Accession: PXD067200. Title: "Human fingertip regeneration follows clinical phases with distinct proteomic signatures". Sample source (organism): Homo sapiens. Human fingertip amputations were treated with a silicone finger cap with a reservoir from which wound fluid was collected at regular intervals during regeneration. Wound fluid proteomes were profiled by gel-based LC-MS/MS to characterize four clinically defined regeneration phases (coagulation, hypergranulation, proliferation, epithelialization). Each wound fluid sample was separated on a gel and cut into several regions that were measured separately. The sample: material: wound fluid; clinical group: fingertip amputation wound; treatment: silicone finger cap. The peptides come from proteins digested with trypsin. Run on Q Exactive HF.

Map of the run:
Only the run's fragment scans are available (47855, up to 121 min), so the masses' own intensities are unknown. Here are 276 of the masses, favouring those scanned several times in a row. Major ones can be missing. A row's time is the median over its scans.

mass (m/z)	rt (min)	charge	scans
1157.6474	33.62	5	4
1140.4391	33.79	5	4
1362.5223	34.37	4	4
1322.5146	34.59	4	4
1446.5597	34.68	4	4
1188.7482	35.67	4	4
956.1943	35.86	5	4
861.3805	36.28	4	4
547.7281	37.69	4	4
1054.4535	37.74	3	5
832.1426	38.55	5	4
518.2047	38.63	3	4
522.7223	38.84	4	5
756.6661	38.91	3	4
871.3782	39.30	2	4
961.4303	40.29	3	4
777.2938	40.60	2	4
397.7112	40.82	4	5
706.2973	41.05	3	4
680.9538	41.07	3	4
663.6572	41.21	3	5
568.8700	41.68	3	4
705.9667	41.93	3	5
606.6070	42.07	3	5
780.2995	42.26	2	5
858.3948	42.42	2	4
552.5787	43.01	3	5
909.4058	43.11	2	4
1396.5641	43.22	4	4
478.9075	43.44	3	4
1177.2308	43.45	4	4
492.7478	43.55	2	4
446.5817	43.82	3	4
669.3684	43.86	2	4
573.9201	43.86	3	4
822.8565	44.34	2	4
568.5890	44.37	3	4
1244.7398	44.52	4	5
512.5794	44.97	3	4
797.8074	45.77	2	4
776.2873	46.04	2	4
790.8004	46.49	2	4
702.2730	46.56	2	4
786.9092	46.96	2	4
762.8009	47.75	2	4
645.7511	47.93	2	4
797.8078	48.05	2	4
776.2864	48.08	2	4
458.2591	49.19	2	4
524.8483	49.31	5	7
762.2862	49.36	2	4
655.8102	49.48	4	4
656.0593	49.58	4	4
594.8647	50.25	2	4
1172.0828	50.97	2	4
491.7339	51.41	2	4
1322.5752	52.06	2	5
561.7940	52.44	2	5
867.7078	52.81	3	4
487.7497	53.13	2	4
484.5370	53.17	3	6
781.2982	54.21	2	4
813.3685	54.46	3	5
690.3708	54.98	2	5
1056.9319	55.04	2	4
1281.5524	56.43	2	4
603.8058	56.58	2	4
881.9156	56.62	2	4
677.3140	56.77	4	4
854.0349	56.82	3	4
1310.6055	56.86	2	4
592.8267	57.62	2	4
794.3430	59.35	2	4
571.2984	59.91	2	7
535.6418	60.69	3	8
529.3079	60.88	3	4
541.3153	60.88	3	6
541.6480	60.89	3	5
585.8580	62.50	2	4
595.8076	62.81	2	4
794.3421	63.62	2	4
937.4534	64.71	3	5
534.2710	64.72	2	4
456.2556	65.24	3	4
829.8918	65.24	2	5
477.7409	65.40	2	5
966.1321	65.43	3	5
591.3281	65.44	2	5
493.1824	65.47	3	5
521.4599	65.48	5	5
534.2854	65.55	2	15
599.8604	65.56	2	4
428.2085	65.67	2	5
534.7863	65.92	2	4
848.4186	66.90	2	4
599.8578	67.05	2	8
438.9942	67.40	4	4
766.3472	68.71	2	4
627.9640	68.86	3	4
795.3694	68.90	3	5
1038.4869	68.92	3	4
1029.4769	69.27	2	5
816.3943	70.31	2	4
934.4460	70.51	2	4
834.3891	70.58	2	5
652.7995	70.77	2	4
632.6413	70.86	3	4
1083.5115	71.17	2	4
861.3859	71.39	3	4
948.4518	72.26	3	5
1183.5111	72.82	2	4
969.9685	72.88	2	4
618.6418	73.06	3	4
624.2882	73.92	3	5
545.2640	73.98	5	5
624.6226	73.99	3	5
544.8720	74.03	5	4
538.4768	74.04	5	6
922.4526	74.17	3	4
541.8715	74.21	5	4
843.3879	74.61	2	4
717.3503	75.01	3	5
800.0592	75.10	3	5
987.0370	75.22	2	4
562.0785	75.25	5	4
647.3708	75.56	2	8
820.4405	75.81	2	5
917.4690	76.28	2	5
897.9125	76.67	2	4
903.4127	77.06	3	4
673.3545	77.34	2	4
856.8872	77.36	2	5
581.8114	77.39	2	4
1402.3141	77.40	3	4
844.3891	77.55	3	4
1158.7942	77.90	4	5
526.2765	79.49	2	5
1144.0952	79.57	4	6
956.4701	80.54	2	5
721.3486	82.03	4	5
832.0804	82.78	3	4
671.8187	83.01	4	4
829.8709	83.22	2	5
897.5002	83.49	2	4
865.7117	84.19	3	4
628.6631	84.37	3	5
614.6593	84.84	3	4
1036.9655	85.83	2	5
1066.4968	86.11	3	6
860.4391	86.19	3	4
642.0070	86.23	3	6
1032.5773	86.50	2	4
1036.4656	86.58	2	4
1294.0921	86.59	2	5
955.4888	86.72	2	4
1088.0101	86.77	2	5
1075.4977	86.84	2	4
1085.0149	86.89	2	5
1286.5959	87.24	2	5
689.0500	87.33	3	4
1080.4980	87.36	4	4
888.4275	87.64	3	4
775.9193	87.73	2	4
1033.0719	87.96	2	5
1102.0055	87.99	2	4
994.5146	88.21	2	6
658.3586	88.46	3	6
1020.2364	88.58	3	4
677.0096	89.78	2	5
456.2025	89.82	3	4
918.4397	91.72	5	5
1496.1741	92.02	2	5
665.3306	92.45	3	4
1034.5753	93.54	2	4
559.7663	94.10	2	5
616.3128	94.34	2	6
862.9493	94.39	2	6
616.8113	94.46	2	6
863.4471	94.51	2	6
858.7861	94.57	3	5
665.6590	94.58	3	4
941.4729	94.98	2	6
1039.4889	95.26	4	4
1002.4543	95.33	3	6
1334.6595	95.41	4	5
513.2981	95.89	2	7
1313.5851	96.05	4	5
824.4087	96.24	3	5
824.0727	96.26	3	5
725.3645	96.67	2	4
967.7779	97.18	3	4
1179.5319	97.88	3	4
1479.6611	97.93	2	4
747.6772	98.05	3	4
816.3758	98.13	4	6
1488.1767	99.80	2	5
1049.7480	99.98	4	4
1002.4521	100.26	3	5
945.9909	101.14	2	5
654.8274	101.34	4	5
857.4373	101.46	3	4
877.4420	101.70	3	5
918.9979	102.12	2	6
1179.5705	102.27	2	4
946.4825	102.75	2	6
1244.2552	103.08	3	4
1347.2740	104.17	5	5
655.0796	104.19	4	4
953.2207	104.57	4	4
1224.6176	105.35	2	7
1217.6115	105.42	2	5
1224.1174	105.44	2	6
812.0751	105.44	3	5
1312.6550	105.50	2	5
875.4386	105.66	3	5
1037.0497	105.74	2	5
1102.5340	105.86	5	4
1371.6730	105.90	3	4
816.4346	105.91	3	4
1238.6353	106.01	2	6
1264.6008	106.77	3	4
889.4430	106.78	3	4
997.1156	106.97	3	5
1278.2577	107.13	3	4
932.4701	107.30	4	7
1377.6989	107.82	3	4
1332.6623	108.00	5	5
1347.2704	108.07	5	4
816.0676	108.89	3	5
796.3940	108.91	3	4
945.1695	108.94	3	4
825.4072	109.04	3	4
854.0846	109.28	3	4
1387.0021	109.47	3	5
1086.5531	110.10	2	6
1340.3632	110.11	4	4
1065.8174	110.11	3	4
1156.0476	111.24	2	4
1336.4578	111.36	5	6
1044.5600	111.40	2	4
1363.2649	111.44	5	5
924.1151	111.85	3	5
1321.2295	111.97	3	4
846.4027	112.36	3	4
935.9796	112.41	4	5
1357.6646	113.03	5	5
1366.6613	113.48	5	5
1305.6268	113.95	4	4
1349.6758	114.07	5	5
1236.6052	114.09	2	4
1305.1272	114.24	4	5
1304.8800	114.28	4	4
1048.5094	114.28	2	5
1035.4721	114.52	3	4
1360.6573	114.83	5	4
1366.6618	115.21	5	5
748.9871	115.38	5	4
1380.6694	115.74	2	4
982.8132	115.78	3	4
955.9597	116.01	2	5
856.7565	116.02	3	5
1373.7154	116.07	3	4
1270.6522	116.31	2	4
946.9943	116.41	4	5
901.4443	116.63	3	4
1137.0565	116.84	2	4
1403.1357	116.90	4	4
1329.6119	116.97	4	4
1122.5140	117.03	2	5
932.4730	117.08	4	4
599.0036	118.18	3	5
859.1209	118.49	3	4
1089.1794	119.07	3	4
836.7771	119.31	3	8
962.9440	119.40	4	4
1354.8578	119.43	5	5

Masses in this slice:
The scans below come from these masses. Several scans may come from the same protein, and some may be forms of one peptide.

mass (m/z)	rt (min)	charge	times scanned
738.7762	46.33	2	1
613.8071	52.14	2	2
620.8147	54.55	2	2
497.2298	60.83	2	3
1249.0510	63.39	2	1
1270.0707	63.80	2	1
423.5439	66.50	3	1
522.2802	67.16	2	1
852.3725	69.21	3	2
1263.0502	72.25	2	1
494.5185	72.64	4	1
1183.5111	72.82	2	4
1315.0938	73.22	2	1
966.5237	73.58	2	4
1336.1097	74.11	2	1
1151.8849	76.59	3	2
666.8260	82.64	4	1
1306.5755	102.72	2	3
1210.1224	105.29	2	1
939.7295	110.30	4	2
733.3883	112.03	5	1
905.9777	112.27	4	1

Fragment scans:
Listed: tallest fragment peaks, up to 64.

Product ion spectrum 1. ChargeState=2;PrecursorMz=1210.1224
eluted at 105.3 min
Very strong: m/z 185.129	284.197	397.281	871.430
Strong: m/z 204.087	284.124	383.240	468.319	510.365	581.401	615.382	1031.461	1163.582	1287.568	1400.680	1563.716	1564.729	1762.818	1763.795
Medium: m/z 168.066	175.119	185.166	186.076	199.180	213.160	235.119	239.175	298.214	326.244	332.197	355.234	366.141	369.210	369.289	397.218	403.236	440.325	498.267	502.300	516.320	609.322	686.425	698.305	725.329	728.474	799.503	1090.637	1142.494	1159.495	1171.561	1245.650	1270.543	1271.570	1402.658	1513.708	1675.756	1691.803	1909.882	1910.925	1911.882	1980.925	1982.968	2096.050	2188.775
Assignments: y3 +HVK (383.240); y4 +D (498.267); y7 +PFE (871.430); y8 +C(cam) (1031.461); y10 +QQ (1287.568); y12 +YL (1563.716); y14 +AQ (1762.818); y15 +F (1909.882); y16 +A (1980.925); b2 +LV (213.160); b3 +L (326.244); b5 +IA (510.365); b7 +FA (728.474); y9-NH3 (1142.494); y10-NH3 (1270.543); a2 (185.166); internal LIA (298.214); internal IAF (332.197); internal VLIA (397.281); internal IAFA (403.236); internal PFEDHV (725.329); y12 isotope (1564.729)
Top candidate: LVLIAFAQYLQQC(cam)PFEDHVK (prob. 99%)
Source protein: Albumin (ALB, P02768)

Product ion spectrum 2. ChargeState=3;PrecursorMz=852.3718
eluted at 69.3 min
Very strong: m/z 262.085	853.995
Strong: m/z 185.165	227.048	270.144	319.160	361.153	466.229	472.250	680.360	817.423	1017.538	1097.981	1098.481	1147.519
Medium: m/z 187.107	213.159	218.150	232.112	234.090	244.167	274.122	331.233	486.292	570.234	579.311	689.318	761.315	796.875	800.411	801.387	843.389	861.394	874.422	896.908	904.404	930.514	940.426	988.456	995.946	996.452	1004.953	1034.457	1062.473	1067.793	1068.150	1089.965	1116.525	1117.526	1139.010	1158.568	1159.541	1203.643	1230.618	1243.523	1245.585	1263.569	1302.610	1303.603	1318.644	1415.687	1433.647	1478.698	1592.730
Assignments: y3 +GDK (319.160); y4 +F (466.229); y5 +L (579.311); y6 +T (680.360); y7 +H (817.423); y8 +L (930.514); y9 +S (1017.538); y10 +K(cm) (1203.643); y11 +D (1318.644); y12 +C(cam) (1478.698); y13 +N (1592.730); y13++ (796.875); y14++ +E (861.394); y15++ +A (896.908); y16++ +S (940.426); y17++ +E (1004.953); y18++ +D (1062.473); y19++ +A (1097.981); y20++ +V (1147.519); b2 +TC(cam) (262.085); b3 +V (361.153); y17-H2O++ (995.946); y17-NH3++ (996.452); y20-NH3++ (1139.010); a2 (234.090); y19++ isotope (1098.481)
Top candidate: TC(cam)VADESAENC(cam)DK(cm)SLHTLFGDK (prob. 75%)
Source protein: Albumin (ALB, P02768), if the peptide is right

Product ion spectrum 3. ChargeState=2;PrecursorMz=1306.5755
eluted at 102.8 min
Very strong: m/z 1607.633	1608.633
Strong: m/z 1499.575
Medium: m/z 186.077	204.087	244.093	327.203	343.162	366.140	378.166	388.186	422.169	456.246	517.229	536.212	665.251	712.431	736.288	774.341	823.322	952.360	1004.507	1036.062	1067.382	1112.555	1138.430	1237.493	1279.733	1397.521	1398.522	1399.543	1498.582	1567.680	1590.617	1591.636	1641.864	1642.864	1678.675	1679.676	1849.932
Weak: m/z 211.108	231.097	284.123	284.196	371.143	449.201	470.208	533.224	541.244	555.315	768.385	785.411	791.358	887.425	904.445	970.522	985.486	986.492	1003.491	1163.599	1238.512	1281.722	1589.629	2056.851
Assignments: none
Top candidate: no confident match

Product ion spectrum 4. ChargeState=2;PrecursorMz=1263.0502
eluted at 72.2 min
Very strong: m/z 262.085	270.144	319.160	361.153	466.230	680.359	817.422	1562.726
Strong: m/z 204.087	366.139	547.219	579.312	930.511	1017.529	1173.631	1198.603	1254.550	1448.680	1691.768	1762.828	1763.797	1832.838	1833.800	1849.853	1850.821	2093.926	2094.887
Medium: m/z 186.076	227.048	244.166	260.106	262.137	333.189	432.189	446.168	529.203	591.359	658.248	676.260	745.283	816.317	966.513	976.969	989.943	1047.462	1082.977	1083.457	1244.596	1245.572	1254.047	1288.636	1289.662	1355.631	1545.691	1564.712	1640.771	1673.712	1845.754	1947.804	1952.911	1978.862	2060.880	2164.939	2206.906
Assignments: y2 +DK (262.137); y3 +G (319.160); y4 +F (466.230); y5 +L (579.312); y6 +T (680.359); y7 +H (817.422); y8 +L (930.511); y9 +S (1017.529); y10 +K(fo) (1173.631); y11 +D (1288.636); y12 +C(cam) (1448.680); y13 +N (1562.726); y14 +E (1691.768); y15 +A (1762.828); y16 +S (1849.853); y17 +E (1978.862); y17++ (989.943); y18 +D (2093.926); y18++ (1047.462); y19 +A (2164.939); y19++ (1082.977); b2 +TC(cam) (262.085); b3 +V (361.153); b4 +A (432.189); b5 +D (547.219); b6 +E (676.260); b16 (1845.754); b19 +TLF (2206.906); y13-NH3 (1545.691); y16-NH3 (1832.838); b5-H2O (529.203); b6-H2O (658.248); b7-H2O (745.283); b8-H2O (816.317); precursor-H2O++ (1254.047); precursor-NH3++ (1254.550); internal C(cam)V (260.106); internal C(cam)VAD (446.168)
Top candidate: TC(cam)VADESAENC(cam)DK(fo)SLHTLFGDK (prob. 90%)
Source protein: Albumin (ALB, P02768)

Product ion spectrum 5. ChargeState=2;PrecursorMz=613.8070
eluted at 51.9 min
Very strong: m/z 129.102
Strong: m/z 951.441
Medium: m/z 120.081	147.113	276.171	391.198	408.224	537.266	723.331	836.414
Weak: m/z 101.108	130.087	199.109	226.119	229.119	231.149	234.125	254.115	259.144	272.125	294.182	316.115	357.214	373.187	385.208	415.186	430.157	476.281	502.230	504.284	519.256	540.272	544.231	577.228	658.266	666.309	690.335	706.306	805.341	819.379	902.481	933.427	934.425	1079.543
Assignments: y1 +K (147.113); y2 +F (294.182); y3 +N (408.224); y4 +E (537.266); y5 +E (666.309); y6 +G (723.331); y7 +L (836.414); y8 +D (951.441); y9 +K (1079.543); y9++ (540.272); b2 +FK (276.171); b3 +D (391.198); b4 +L (504.284); b8 (933.427); y1-H2O (129.102); y1-NH3 (130.087); y4-H2O (519.256); y6-NH3 (706.306); b2-NH3 (259.144); b3-H2O (373.187); internal DL (229.119); internal GEE (316.115); internal KDL (357.214); internal GEEN (430.157); immonium K (101.108); immonium F (120.081); b8 isotope (934.425)
Top candidate: FKDLGEENFK (prob. 99%)
Source protein: Albumin (ALB, P02768)

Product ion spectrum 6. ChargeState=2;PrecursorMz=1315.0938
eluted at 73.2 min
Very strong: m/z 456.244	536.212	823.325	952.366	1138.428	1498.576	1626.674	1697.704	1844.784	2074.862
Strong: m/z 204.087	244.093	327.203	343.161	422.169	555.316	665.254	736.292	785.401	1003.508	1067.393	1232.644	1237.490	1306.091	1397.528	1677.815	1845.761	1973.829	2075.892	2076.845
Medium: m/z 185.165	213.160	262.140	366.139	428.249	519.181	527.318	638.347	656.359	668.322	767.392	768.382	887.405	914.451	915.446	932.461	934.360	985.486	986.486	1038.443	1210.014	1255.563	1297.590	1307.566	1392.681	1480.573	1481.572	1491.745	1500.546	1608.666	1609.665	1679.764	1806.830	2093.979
Assignments: y2 +DK (262.140); y3 +C(cam) (422.169); y4 +N (536.212); y5 +E (665.254); y6 +A (736.292); y7 +S (823.325); y8 +E (952.366); y9 +D (1067.393); y10 +A (1138.428); y11 +V (1237.490); y12 +C(cam) (1397.528); y13 +T (1498.576); y14 +K (1626.674); y15 +A (1697.704); y16 +F (1844.784); y17 +E (1973.829); y18 +T (2074.862); b2 +LV (213.160); b3 +N (327.203); b4 +E (456.244); b5 +V (555.316); b6 +T (656.359); b7 +E (785.401); b8 +F (932.461); b9 +A (1003.508); b11 +KT (1232.644); b12 +C(cam) (1392.681); b13 +V (1491.745); b15 +AD (1677.815); b19 (2093.979); y4-NH3 (519.181); y8-H2O (934.360); y13-H2O (1480.573); y14-H2O (1608.666); b6-H2O (638.347); b7-H2O (767.392); b7-NH3 (768.382); b8-H2O (914.451); b8-NH3 (915.446); b9-H2O (985.486); b9-NH3 (986.486); a2 (185.165); a4 (428.249); a5 (527.318); precursor-H2O++ (1306.091); internal NE (244.093); internal VNE (343.161); y13-H2O isotope (1481.572); y14-H2O isotope (1609.665)
Top candidate: LVNEVTEFAKTC(cam)VADESAENC(cam)DK (prob. 99%)
Source protein: Albumin (ALB, P02768)

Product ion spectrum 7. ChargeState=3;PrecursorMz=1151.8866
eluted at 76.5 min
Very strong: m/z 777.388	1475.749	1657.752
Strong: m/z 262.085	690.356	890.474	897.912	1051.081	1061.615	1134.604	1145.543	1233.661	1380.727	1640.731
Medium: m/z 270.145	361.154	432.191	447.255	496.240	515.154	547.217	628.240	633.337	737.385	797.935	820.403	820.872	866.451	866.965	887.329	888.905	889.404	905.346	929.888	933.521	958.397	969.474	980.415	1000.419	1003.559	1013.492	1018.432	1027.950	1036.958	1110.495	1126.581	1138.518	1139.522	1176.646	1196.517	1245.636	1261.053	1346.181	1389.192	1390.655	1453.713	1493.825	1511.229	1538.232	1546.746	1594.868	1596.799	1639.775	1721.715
Assignments: y8 (933.521); y9 +K (1061.615); y10 +D (1176.646); y11 +G (1233.661); y12 +F (1380.727); y13 +L (1493.825); y14 +T (1594.868); y14++ (797.935); y15++ +H (866.451); y23++ (1346.181); y28++ (1596.799); b2 +TC(cam) (262.085); b3 +V (361.154); b4 +A (432.191); b5 +D (547.217); b20++ (1139.522); b22++ +DK (1261.053); y27-H2O++ (1538.232)
Top candidate: TC(cam)VADESAENC(cam)DK(me3)SLHTLFGDKLC(cam)TVATLR (prob. 35%)
Source protein: Albumin (ALB, P02768), if the peptide is right

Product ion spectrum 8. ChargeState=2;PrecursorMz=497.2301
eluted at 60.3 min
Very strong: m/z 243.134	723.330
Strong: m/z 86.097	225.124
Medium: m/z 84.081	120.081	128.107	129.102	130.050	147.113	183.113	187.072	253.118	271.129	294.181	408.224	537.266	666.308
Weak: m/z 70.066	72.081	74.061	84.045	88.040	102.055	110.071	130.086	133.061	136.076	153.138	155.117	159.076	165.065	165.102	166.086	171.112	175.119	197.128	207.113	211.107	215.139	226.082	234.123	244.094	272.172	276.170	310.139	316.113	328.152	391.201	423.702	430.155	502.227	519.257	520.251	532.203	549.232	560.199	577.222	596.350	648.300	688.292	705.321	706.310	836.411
Relative to scan 5, this peptide measures about 233.15 Da lighter. Shared peaks include scan 5's y1, y2, y3, y4, y5, y6 and y7. Moved by the same mass: scan 5's b4 to 271.129 (b2 here).
Assignments: y1 +K (147.113); y2 +F (294.181); y3 +N (408.224); y4 +E (537.266); y5 +E (666.308); y6 +G (723.330); y7 +L (836.411); b2 +(ac)-DL (271.129); b3 +G (328.152); y1-H2O (129.102); y1-NH3 (130.086); y2-H2O (276.170); y3-NH3 (391.201); y4-H2O (519.257); y5-H2O (648.300); y6-H2O (705.321); y6-NH3 (706.310); b2-H2O (253.118); b3-H2O (310.139); a1 (130.050); a2 (243.134); internal GE-CO (159.076); internal LG (171.112); internal GE (187.072); internal EN-H2O (226.082); internal EN (244.094); internal GEE (316.113); internal GEEN (430.155); immonium E-H2O (84.045); immonium K-NH3 (84.081); immonium L/I (86.097); immonium D (88.040); immonium E (102.055); immonium F (120.081)
Top candidate: (ac)-DLGEENFK (prob. 80%)
Source protein: Albumin (ALB, P02768), if the peptide is right

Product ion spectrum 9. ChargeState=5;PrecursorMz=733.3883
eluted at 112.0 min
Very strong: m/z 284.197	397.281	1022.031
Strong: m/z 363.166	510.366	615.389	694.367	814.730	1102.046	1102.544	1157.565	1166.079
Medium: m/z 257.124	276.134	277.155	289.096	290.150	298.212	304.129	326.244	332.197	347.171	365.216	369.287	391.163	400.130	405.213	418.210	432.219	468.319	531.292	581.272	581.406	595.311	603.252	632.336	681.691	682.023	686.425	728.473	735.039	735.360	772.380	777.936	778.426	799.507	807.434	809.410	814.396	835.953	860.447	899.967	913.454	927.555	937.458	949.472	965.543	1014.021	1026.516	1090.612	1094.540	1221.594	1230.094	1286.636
Assignments: y3 +FAK (365.216); y5 +TE (595.311); y6 +V (694.367); y8 +NE (937.458); y13++ (778.426); y14++ +D (835.953); y17+++ +PFE (682.023); y18++ +C(cam) (1102.544); y18+++ (735.360); b3 +ALV (284.197); b4 +L (397.281); b5 +I (510.366); b6 +A (581.406); b7 +F (728.473); b8 +A (799.507); b9 +Q (927.555); b10 +Y (1090.612); y17-NH3++ (1014.021); y19-H2O++ (1157.565); y20-H2O++ (1221.594); a4 (369.287); internal QQ (257.124); internal YL (277.155); internal QC(cam) (289.096); internal AFA (290.150); internal LIA (298.212); internal LVL (326.244); internal IAF (332.197); internal FAQ (347.171); internal AQY (363.166); internal QYL (405.213); internal AFAQ (418.210)
Top candidate: ALVLIAFAQYLQQC(cam)PFEDHVK(ac)LVNEVTEFAK (prob. 75%)
Source protein: Albumin (ALB, P02768), if the peptide is right

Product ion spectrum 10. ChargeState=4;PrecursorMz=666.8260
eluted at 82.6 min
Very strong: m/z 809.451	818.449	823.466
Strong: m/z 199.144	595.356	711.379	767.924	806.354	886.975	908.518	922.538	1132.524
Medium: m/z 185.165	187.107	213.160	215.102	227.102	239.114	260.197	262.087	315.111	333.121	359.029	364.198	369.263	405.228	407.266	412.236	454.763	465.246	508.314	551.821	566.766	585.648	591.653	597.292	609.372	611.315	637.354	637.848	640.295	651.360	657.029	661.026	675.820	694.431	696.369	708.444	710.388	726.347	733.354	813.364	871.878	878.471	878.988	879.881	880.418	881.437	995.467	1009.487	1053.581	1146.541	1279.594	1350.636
Assignments: none
Top candidate: none found

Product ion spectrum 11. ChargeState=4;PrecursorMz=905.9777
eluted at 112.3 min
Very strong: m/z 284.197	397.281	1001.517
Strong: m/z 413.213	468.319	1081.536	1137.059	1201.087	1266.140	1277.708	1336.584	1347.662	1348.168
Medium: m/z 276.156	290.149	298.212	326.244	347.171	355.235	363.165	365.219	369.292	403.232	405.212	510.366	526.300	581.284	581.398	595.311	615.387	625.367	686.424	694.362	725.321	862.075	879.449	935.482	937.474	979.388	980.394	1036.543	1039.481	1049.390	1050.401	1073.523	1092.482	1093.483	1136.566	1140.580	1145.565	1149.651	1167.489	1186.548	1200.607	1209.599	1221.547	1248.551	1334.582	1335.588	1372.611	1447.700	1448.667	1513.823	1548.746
Assignments: y3 +FAK (365.219); y5 +TE (595.311); y8 +NEV (937.474); y9 +V (1036.543); y11 +KL (1277.708); y13 +HV (1513.823); y15++ +ED (879.449); y17++ +PF (1001.517); y18++ +C(cam) (1081.536); y19++ +Q (1145.565); y20++ +Q (1209.599); y21++ +L (1266.140); y22++ +Y (1347.662); b3 +ALV (284.197); b4 +L (397.281); b5 +I (510.366); b6 +A (581.398); y19-H2O++ (1136.566); y19-NH3++ (1137.059); y20-H2O++ (1200.607); y20-NH3++ (1201.087); internal AFA (290.149); internal LIA (298.212); internal LVL (326.244); internal FAQ (347.171); internal AQY (363.165); internal IAFA (403.232); internal QYL (405.212); y22++ isotope (1348.168)
Top candidate: ALVLIAFAQYLQQC(cam)PFEDHVKLVNEVTEFAK (prob. 99%)
Source protein: Albumin (ALB, P02768)

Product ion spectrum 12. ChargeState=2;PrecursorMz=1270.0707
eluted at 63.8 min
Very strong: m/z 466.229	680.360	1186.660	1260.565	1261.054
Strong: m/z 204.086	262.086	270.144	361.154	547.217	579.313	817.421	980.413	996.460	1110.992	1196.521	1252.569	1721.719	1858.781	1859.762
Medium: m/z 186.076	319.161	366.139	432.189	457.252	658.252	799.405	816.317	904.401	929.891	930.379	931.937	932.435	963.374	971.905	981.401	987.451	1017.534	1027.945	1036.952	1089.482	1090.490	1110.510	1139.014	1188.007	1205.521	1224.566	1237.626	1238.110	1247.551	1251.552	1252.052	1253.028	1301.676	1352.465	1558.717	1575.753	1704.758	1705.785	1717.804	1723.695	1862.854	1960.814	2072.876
Relative to scan 4, the neutral mass is about 14.04 Da heavier. Recurring here: scan 4's b4, b5, y3, y4, y5, y6, y7 and y9. Moved by the same mass: scan 4's b16 to 1859.762.
Assignments: y3 +GDK (319.161); y4 +F (466.229); y5 +L (579.313); y6 +T (680.360); y7 +H (817.421); y9 +SL (1017.534); y16++ (932.435); b2 +TC(cam) (262.086); b3 +V (361.154); b4 +A (432.189); b5 +D (547.217); b9 (963.374); b12 +NC(cam)D (1352.465); b16 (1859.762); b17 +T (1960.814); b19++ +LF (1110.992); y7-H2O (799.405); b6-H2O (658.252); b8-H2O (816.317); b17-H2O++ (971.905); b21-H2O++ (1188.007); precursor-H2O++ (1261.054)
Top candidate: TC(cam)VADESAENC(cam)DK(me3)SLHTLFGDK (prob. 90%)
Source protein: Albumin (ALB, P02768)

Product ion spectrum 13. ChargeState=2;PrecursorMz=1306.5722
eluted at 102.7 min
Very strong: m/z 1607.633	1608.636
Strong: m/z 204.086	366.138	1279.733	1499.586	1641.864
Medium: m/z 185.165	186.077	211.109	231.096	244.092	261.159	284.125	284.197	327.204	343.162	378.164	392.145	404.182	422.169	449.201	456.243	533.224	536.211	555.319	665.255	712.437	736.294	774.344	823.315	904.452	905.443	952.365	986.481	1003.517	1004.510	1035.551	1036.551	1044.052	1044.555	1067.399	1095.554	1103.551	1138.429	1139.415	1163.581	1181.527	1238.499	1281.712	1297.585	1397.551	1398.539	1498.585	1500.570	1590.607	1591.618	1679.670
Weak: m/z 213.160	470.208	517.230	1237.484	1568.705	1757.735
Assignments: none
Top candidate: unknown

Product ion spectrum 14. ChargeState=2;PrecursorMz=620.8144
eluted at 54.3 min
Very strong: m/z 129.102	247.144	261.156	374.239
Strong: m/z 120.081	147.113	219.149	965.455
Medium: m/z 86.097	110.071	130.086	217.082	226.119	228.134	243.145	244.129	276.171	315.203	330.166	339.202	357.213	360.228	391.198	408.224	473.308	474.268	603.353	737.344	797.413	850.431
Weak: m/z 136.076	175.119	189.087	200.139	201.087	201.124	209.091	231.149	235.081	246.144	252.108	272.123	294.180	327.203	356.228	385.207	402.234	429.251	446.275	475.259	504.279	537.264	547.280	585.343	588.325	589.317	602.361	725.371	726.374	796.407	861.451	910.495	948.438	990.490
Relative to scan 5, this peptide measures about 14.01 Da heavier. Recurring here: scan 5's b2, b3, b4, y1, y2, y3 and y4. Moved by the same mass, divided by the ion's charge: scan 5's y6 to 737.344, y7 to 850.431, y8 to 965.455, y9++ to 547.280.
Assignments: y1 +K (147.113); y2 +F (294.180); y3 +N (408.224); y4 +E (537.264); y6 +GE(me) (737.344); y7 +L (850.431); y8 +D (965.455); y9++ +K (547.280); b2 +FK (276.171); b3 +D (391.198); b4 +L (504.279); y1-H2O (129.102); y1-NH3 (130.086); y8-NH3 (948.438); internal KDL (357.213); immonium L/I (86.097); immonium F (120.081)
Top candidate: FKDLGE(me)ENFK (prob. 80%); alternatively FKDLGEE(me)NFK (prob. 5%)
Source protein: Albumin (ALB, P02768)

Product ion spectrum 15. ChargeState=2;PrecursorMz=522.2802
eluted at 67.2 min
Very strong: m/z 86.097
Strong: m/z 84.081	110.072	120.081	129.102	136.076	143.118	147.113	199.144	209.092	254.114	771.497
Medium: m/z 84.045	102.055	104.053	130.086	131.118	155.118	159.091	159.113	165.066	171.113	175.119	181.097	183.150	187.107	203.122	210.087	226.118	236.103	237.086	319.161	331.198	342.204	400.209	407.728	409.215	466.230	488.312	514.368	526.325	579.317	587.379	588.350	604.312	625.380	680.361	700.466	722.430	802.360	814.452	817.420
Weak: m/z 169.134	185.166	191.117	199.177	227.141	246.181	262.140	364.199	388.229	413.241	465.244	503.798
Compared with scan 4, this peptide measures about 1481.54 Da lighter. Recurring here: scan 4's y2, y3, y4, y5, y6 and y7.
Assignments: y1 +K (147.113); y2 +D (262.140); y3 +G (319.161); y4 +F (466.230); y5 +L (579.317); y6 +T (680.361); y7 +H (817.420); y7++ (409.215); b2 +(+26)-SL (227.141); b3 +H (364.199); b4 +T (465.244); y1-H2O (129.102); y1-NH3 (130.086); y7-H2O++ (400.209); a2 (199.144); immonium K-NH3 (84.081); immonium L/I (86.097); immonium H (110.072); immonium F (120.081)
Top candidate: (+26)-SLHTLFGDK (prob. 85%)
Source protein: Albumin (ALB, P02768)

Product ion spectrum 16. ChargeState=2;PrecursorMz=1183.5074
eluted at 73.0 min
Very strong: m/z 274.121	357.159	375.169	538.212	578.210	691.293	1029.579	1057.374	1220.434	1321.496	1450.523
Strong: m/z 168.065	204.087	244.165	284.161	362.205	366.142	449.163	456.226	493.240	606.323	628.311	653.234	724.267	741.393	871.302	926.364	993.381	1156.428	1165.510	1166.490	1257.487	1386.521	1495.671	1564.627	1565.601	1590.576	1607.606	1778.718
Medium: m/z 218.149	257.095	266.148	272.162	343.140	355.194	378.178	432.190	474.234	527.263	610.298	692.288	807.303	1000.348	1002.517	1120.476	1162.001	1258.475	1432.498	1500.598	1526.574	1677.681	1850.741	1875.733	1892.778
Assignments: y2 +AK (218.149); y3 +C(cam) (378.178); y4 +C(cam) (538.212); y5 +D (653.234); y6 +A (724.267); y7 +M(ox) (871.302); y8 +E (1000.348); y9 +G (1057.374); y10 +Y (1220.434); y11 +T (1321.496); y12 +E (1450.523); y13 +R(cit) (1607.606); y16 +ATL (1892.778); b2 +LC(cam) (274.121); b3 +T (375.169); b4 +V (474.234); y10-CH4SO (1156.428); y11-CH4SO (1257.487); y12-CH4SO (1386.521); y12-H2O (1432.498); y13-NH3 (1590.576); y16-NH3 (1875.733); b3-H2O (357.159); b4-H2O (456.226); b5-H2O (527.263); b6-H2O (628.311); b7-H2O (741.393); internal TVA (272.162); internal C(cam)TVA (432.190)
Top candidate: LC(cam)TVATLR(cit)ETYGEM(ox)ADC(cam)C(cam)AK (prob. 90%)
Source protein: Albumin (ALB, P02768)

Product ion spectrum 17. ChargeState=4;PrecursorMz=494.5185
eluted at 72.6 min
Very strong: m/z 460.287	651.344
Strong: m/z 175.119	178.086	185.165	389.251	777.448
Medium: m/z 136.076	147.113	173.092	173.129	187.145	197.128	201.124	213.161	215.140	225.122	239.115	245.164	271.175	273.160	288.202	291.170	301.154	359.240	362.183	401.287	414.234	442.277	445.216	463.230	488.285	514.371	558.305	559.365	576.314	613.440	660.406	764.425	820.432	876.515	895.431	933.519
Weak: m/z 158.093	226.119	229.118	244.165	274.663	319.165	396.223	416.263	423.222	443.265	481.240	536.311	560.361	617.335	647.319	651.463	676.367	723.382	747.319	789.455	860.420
Assignments: y1 +R (175.119); y2 +L (288.202); y3 +T (389.251); y4 +A (460.287); y5 +V (559.365); y6 +T (660.406); y7 +C(cam) (820.432); y8 +L (933.519); y11++ +GDK (617.335); y1-NH3 (158.093); y2-NH3 (271.175); y4-H2O (442.277); y4-NH3 (443.265); b2-H2O (226.119); internal GDKL (414.234)
Top candidate: (carb)-SLHTLFGDKLC(cam)TVATLR (prob. 80%)
Source protein: Albumin (ALB, P02768), if the peptide is right

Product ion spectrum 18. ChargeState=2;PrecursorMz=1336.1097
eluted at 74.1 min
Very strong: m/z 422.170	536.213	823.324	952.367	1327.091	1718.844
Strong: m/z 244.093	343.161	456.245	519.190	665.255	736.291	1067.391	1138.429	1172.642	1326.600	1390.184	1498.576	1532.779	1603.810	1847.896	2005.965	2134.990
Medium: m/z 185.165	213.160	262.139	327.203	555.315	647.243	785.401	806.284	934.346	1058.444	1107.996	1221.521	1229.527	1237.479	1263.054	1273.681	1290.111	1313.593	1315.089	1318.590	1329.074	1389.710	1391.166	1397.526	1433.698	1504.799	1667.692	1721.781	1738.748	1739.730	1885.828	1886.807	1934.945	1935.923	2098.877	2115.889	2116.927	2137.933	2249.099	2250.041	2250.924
Against scan 6, this peptide measures about 42.03 Da heavier. Recurring here: that scan's y5, y6, y7, y8, y9, y10, y12 and y13. Moved by the same mass: scan 6's y16 to 1886.807, y18 to 2116.927.
Assignments: y2 +DK (262.139); y3 +C(cam) (422.170); y4 +N (536.213); y5 +E (665.255); y6 +A (736.291); y7 +S (823.324); y8 +E (952.367); y9 +D (1067.391); y10 +A (1138.429); y12 +C(cam)V (1397.526); y13 +T (1498.576); y16 +FAK(me3) (1886.807); y18 +TE (2116.927); b2 +LV (213.160); b3 +N (327.203); b4 +E (456.245); b5 +V (555.315); b7 +TE (785.401); b17 (1935.923); b20 +AEN (2250.041); b22++ +C(cam)D (1263.054); y4-NH3 (519.190); y5-H2O (647.243); y8-H2O (934.346); y21-NH3++ (1221.521); a2 (185.165); internal NE (244.093); internal VNE (343.161)
Top candidate: LVNEVTEFAK(me3)TC(cam)VADESAENC(cam)DK (prob. 85%)
Source protein: Albumin (ALB, P02768)

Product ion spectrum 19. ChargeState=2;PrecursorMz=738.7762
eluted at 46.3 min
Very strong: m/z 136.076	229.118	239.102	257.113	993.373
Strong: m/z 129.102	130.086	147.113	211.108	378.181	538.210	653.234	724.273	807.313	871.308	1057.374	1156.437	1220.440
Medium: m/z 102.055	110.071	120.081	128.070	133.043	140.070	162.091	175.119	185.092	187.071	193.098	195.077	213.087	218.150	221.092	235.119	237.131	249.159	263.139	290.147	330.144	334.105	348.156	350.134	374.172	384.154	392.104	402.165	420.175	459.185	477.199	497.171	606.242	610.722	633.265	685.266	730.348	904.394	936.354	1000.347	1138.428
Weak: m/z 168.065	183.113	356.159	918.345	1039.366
Against scan 16, this peptide measures about 889.46 Da lighter. Shared peaks include that scan's y3, y4, y5, y6, y7, y8, y9 and y10.
Assignments: y1 +K (147.113); y2 +A (218.150); y3 +C(cam) (378.181); y4 +C(cam) (538.210); y5 +D (653.234); y6 +A (724.273); y7 +M(ox) (871.308); y8 +E (1000.347); y9 +G (1057.374); y10 +Y (1220.440); y10++ (610.722); b2 +(+26)-ET (257.113); b3 +Y (420.175); b4 +G (477.199); b5 +E (606.242); y1-H2O (129.102); y1-NH3 (130.086); y7-CH4SO (807.313); y8-CH4SO (936.354); y9-CH4SO (993.373); y9-H2O (1039.366); y10-CH4SO (1156.437); b2-H2O (239.102); b3-H2O (402.165); b4-H2O (459.185); a1 (128.070); a2 (229.118); internal GE (187.071); internal YG-CO (193.098); internal YG (221.092); internal GEM(ox) (334.105); internal YGE (350.134); internal C(cam)C(cam)A (392.104); internal YGEM(ox) (497.171); immonium E (102.055); immonium C(cam) (133.043); immonium Y (136.076)
Top candidate: (+26)-ETYGEM(ox)ADC(cam)C(cam)AK (prob. 85%)
Source protein: Albumin (ALB, P02768)

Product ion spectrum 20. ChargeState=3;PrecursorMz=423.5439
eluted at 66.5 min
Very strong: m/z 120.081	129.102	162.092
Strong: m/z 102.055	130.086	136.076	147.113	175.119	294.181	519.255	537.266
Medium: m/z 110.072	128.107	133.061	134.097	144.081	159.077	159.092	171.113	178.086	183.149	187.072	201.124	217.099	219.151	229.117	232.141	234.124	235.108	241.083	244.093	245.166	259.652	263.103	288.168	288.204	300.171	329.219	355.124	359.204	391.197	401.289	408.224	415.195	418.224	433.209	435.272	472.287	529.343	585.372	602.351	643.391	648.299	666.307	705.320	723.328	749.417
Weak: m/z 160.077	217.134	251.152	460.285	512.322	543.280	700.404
Relative to scan 5, this peptide measures about 42.01 Da heavier. Recurring here: that scan's y1, y2, y3, y4, y5 and y6. Moved by the same mass: scan 5's b3 to 433.209.
Assignments: y1 +K (147.113); y2 +F (294.181); y3 +N (408.224); y4 +E (537.266); y5 +E (666.307); y6 +G (723.328); b3 +(ac)-FKD (433.209); y1-H2O (129.102); y1-NH3 (130.086); y3-NH3 (391.197); y4-H2O (519.255); y5-H2O (648.299); y6-H2O (705.320); b2-H2O (300.171); b3-H2O (415.195); a1 (162.092); internal GE-CO (159.077); internal LG (171.113); internal GE (187.072); internal DL-CO (201.124); internal DL (229.117); internal EN (244.093); immonium E (102.055); immonium F (120.081)
Top candidate: (ac)-FKDLGEENFK (prob. 85%)
Source protein: Albumin (ALB, P02768)

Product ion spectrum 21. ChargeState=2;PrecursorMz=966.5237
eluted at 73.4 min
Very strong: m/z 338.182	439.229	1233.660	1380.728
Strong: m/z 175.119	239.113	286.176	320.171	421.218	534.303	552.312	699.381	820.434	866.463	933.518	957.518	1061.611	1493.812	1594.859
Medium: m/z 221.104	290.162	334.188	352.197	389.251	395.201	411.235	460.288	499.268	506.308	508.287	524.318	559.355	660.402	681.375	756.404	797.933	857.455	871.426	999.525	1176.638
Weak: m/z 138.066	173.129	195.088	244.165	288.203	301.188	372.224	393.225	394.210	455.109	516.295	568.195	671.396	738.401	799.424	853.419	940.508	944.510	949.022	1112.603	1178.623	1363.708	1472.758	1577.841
Assignments: y1 +R (175.119); y2 +L (288.203); y3 +T (389.251); y4 +A (460.288); y5 +V (559.355); y6 +T (660.402); y7 +C(cam) (820.434); y8 +L (933.518); y9 +K (1061.611); y10 +D (1176.638); y11 +G (1233.660); y12 +F (1380.728); y13 +L (1493.812); y14 +T (1594.859); y14++ (797.933); y15++ +H (866.463); b3 +SLH (338.182); b4 +T (439.229); b5 +L (552.312); b6 +F (699.381); b7 +G (756.404); b8 +D (871.426); b9 +K (999.525); b10 +L (1112.603); b13 +C(cam)TV (1472.758); y3-NH3 (372.224); y12-NH3 (1363.708); y14-NH3 (1577.841); y15-H2O++ (857.455); b3-H2O (320.171); b4-H2O (421.218); b5-H2O (534.303); b6-H2O (681.375); b8-H2O (853.419); a2 (173.129); a4 (411.235); a5 (524.318); precursor-H2O++ (957.518); internal HT-H2O (221.104); internal HT (239.113); internal ATL (286.176); internal LHT-H2O (334.188); internal LHT (352.197); internal HTLF (499.268)
Top candidate: SLHTLFGDKLC(cam)TVATLR (prob. 99%)
Source protein: Albumin (ALB, P02768)

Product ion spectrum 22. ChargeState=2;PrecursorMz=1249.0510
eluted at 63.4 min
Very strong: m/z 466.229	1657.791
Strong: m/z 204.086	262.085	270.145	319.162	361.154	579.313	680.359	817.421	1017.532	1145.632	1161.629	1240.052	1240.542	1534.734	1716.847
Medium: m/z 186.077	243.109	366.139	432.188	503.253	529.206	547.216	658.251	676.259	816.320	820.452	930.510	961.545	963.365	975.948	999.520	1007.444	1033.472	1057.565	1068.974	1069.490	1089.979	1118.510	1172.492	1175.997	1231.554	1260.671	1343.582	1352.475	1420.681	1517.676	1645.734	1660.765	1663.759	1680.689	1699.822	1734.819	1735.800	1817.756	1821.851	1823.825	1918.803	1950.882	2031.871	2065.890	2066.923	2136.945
Relative to scan 4, the neutral mass is about 28.00 Da lighter. Recurring here: scan 4's b6, y3, y4, y5, y6, y7, y8 and y9. Shifted by that mass: scan 4's b16 to 1817.756, y10 to 1145.632, y12 to 1420.681, y13 to 1534.734, y14 to 1663.759.
Assignments: y3 +GDK (319.162); y4 +F (466.229); y5 +L (579.313); y6 +T (680.359); y7 +H (817.421); y8 +L (930.510); y9 +S (1017.532); y10 +K (1145.632); y11 +D (1260.671); y12 +C(cam) (1420.681); y13 +N (1534.734); y14 +E (1663.759); y15 +A (1734.819); y16 +S (1821.851); y17 +E (1950.882); y17++ (975.948); y18 +D (2065.890); y18++ (1033.472); y19 +A (2136.945); y19++ (1068.974); y20++ +V (1118.510); b2 +TC(cam) (262.085); b3 +V (361.154); b4 +A (432.188); b5 +D (547.216); b6 +E (676.259); b9 +SAE (963.365); b12 +NC(cam)D (1352.475); b15 +KSL (1680.689); b16 +H (1817.756); b17 +T (1918.803); b18 +L (2031.871); b19++ +F (1089.979); b21++ +GD (1175.997); y9-H2O (999.520); b5-H2O (529.206); b6-H2O (658.251); b8-H2O (816.320); b18-H2O++ (1007.444); precursor-H2O++ (1240.052); precursor-NH3++ (1240.542)
Top candidate: TC(cam)VADESAENC(cam)DKSLHTLFGDK (prob. 99%)
Source protein: Albumin (ALB, P02768)

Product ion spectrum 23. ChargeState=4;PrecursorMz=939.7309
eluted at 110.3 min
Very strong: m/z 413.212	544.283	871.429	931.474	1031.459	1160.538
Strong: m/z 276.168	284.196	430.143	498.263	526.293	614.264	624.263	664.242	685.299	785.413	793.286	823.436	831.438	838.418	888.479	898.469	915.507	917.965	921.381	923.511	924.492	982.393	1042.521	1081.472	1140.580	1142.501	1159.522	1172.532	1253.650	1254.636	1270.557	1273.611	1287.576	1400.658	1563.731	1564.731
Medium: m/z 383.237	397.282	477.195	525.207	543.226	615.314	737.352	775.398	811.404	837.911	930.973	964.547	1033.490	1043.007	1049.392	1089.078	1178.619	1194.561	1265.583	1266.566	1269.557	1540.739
Assignments: y3 +HVK (383.237); y4 +D (498.263); y7 +PFE (871.429); y8 +C(cam) (1031.459); y9 +Q (1159.522); y10 +Q (1287.576); y11 +L (1400.658); y12 +Y (1563.731); b2 +FK (276.168); b13++ (775.398); b15++ +LI (888.479); b20++ (1178.619); y9-NH3 (1142.501); y10-H2O (1269.557); y10-NH3 (1270.557); b5-NH3 (544.283); b14-NH3++ (823.436); internal ALV (284.196); internal ALVL (397.282); y12 isotope (1564.731)
Top candidate: FKDLGEENFK(cm)ALVLIAFAQYLQQC(cam)PFEDHVK (prob. 25%); alternatively FK(cm)DLGEENFKALVLIAFAQYLQQC(cam)PFEDHVK (prob. 5%)
Source protein: Albumin (ALB, P02768), if the peptide is right

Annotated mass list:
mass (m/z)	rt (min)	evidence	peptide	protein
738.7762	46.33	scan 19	(+26)-ETYGEM(ox)ADC(cam)C(cam)AK	ALB
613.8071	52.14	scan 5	FKDLGEENFK	ALB
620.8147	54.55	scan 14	FKDLGE(me)ENFK (site uncertain)	ALB
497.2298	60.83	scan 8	(ac)-DLGEENFK (uncertain)	ALB, if the peptide is right
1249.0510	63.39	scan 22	TC(cam)VADESAENC(cam)DKSLHTLFGDK	ALB
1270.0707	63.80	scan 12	TC(cam)VADESAENC(cam)DK(me3)SLHTLFGDK	ALB
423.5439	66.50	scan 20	(ac)-FKDLGEENFK	ALB
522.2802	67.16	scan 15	(+26)-SLHTLFGDK	ALB
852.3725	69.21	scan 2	TC(cam)VADESAENC(cam)DK(cm)SLHTLFGDK (uncertain)	ALB, if the peptide is right
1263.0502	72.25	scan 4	TC(cam)VADESAENC(cam)DK(fo)SLHTLFGDK	ALB
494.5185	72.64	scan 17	(carb)-SLHTLFGDKLC(cam)TVATLR (uncertain)	ALB, if the peptide is right
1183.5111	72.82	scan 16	LC(cam)TVATLR(cit)ETYGEM(ox)ADC(cam)C(cam)AK	ALB
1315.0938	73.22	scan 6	LVNEVTEFAKTC(cam)VADESAENC(cam)DK	ALB
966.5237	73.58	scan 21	SLHTLFGDKLC(cam)TVATLR	ALB
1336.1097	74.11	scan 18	LVNEVTEFAK(me3)TC(cam)VADESAENC(cam)DK	ALB
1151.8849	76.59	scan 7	TC(cam)VADESAENC(cam)DK(me3)SLHTLFGDKLC(cam)TVATLR (only a guess)	ALB, if the peptide is right
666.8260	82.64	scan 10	unassigned	-
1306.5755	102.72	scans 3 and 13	unassigned	-
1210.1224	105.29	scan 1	LVLIAFAQYLQQC(cam)PFEDHVK	ALB
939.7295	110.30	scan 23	FKDLGEENFK(cm)ALVLIAFAQYLQQC(cam)PFEDHVK (only a guess)	ALB, if the peptide is right
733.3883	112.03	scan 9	ALVLIAFAQYLQQC(cam)PFEDHVK(ac)LVNEVTEFAK (uncertain)	ALB, if the peptide is right
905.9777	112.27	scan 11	ALVLIAFAQYLQQC(cam)PFEDHVKLVNEVTEFAK	ALB

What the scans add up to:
- Scans 1, 4, 5, 6, 11, 12, 14, 15, 16, 18, 19, 20, 21 and 22: 9 peptides of Albumin (ALB, P02768). These scans cover residues 35-117 of its 609 residues. Scans 2, 7, 8, 9, 17 and 23 may belong here too.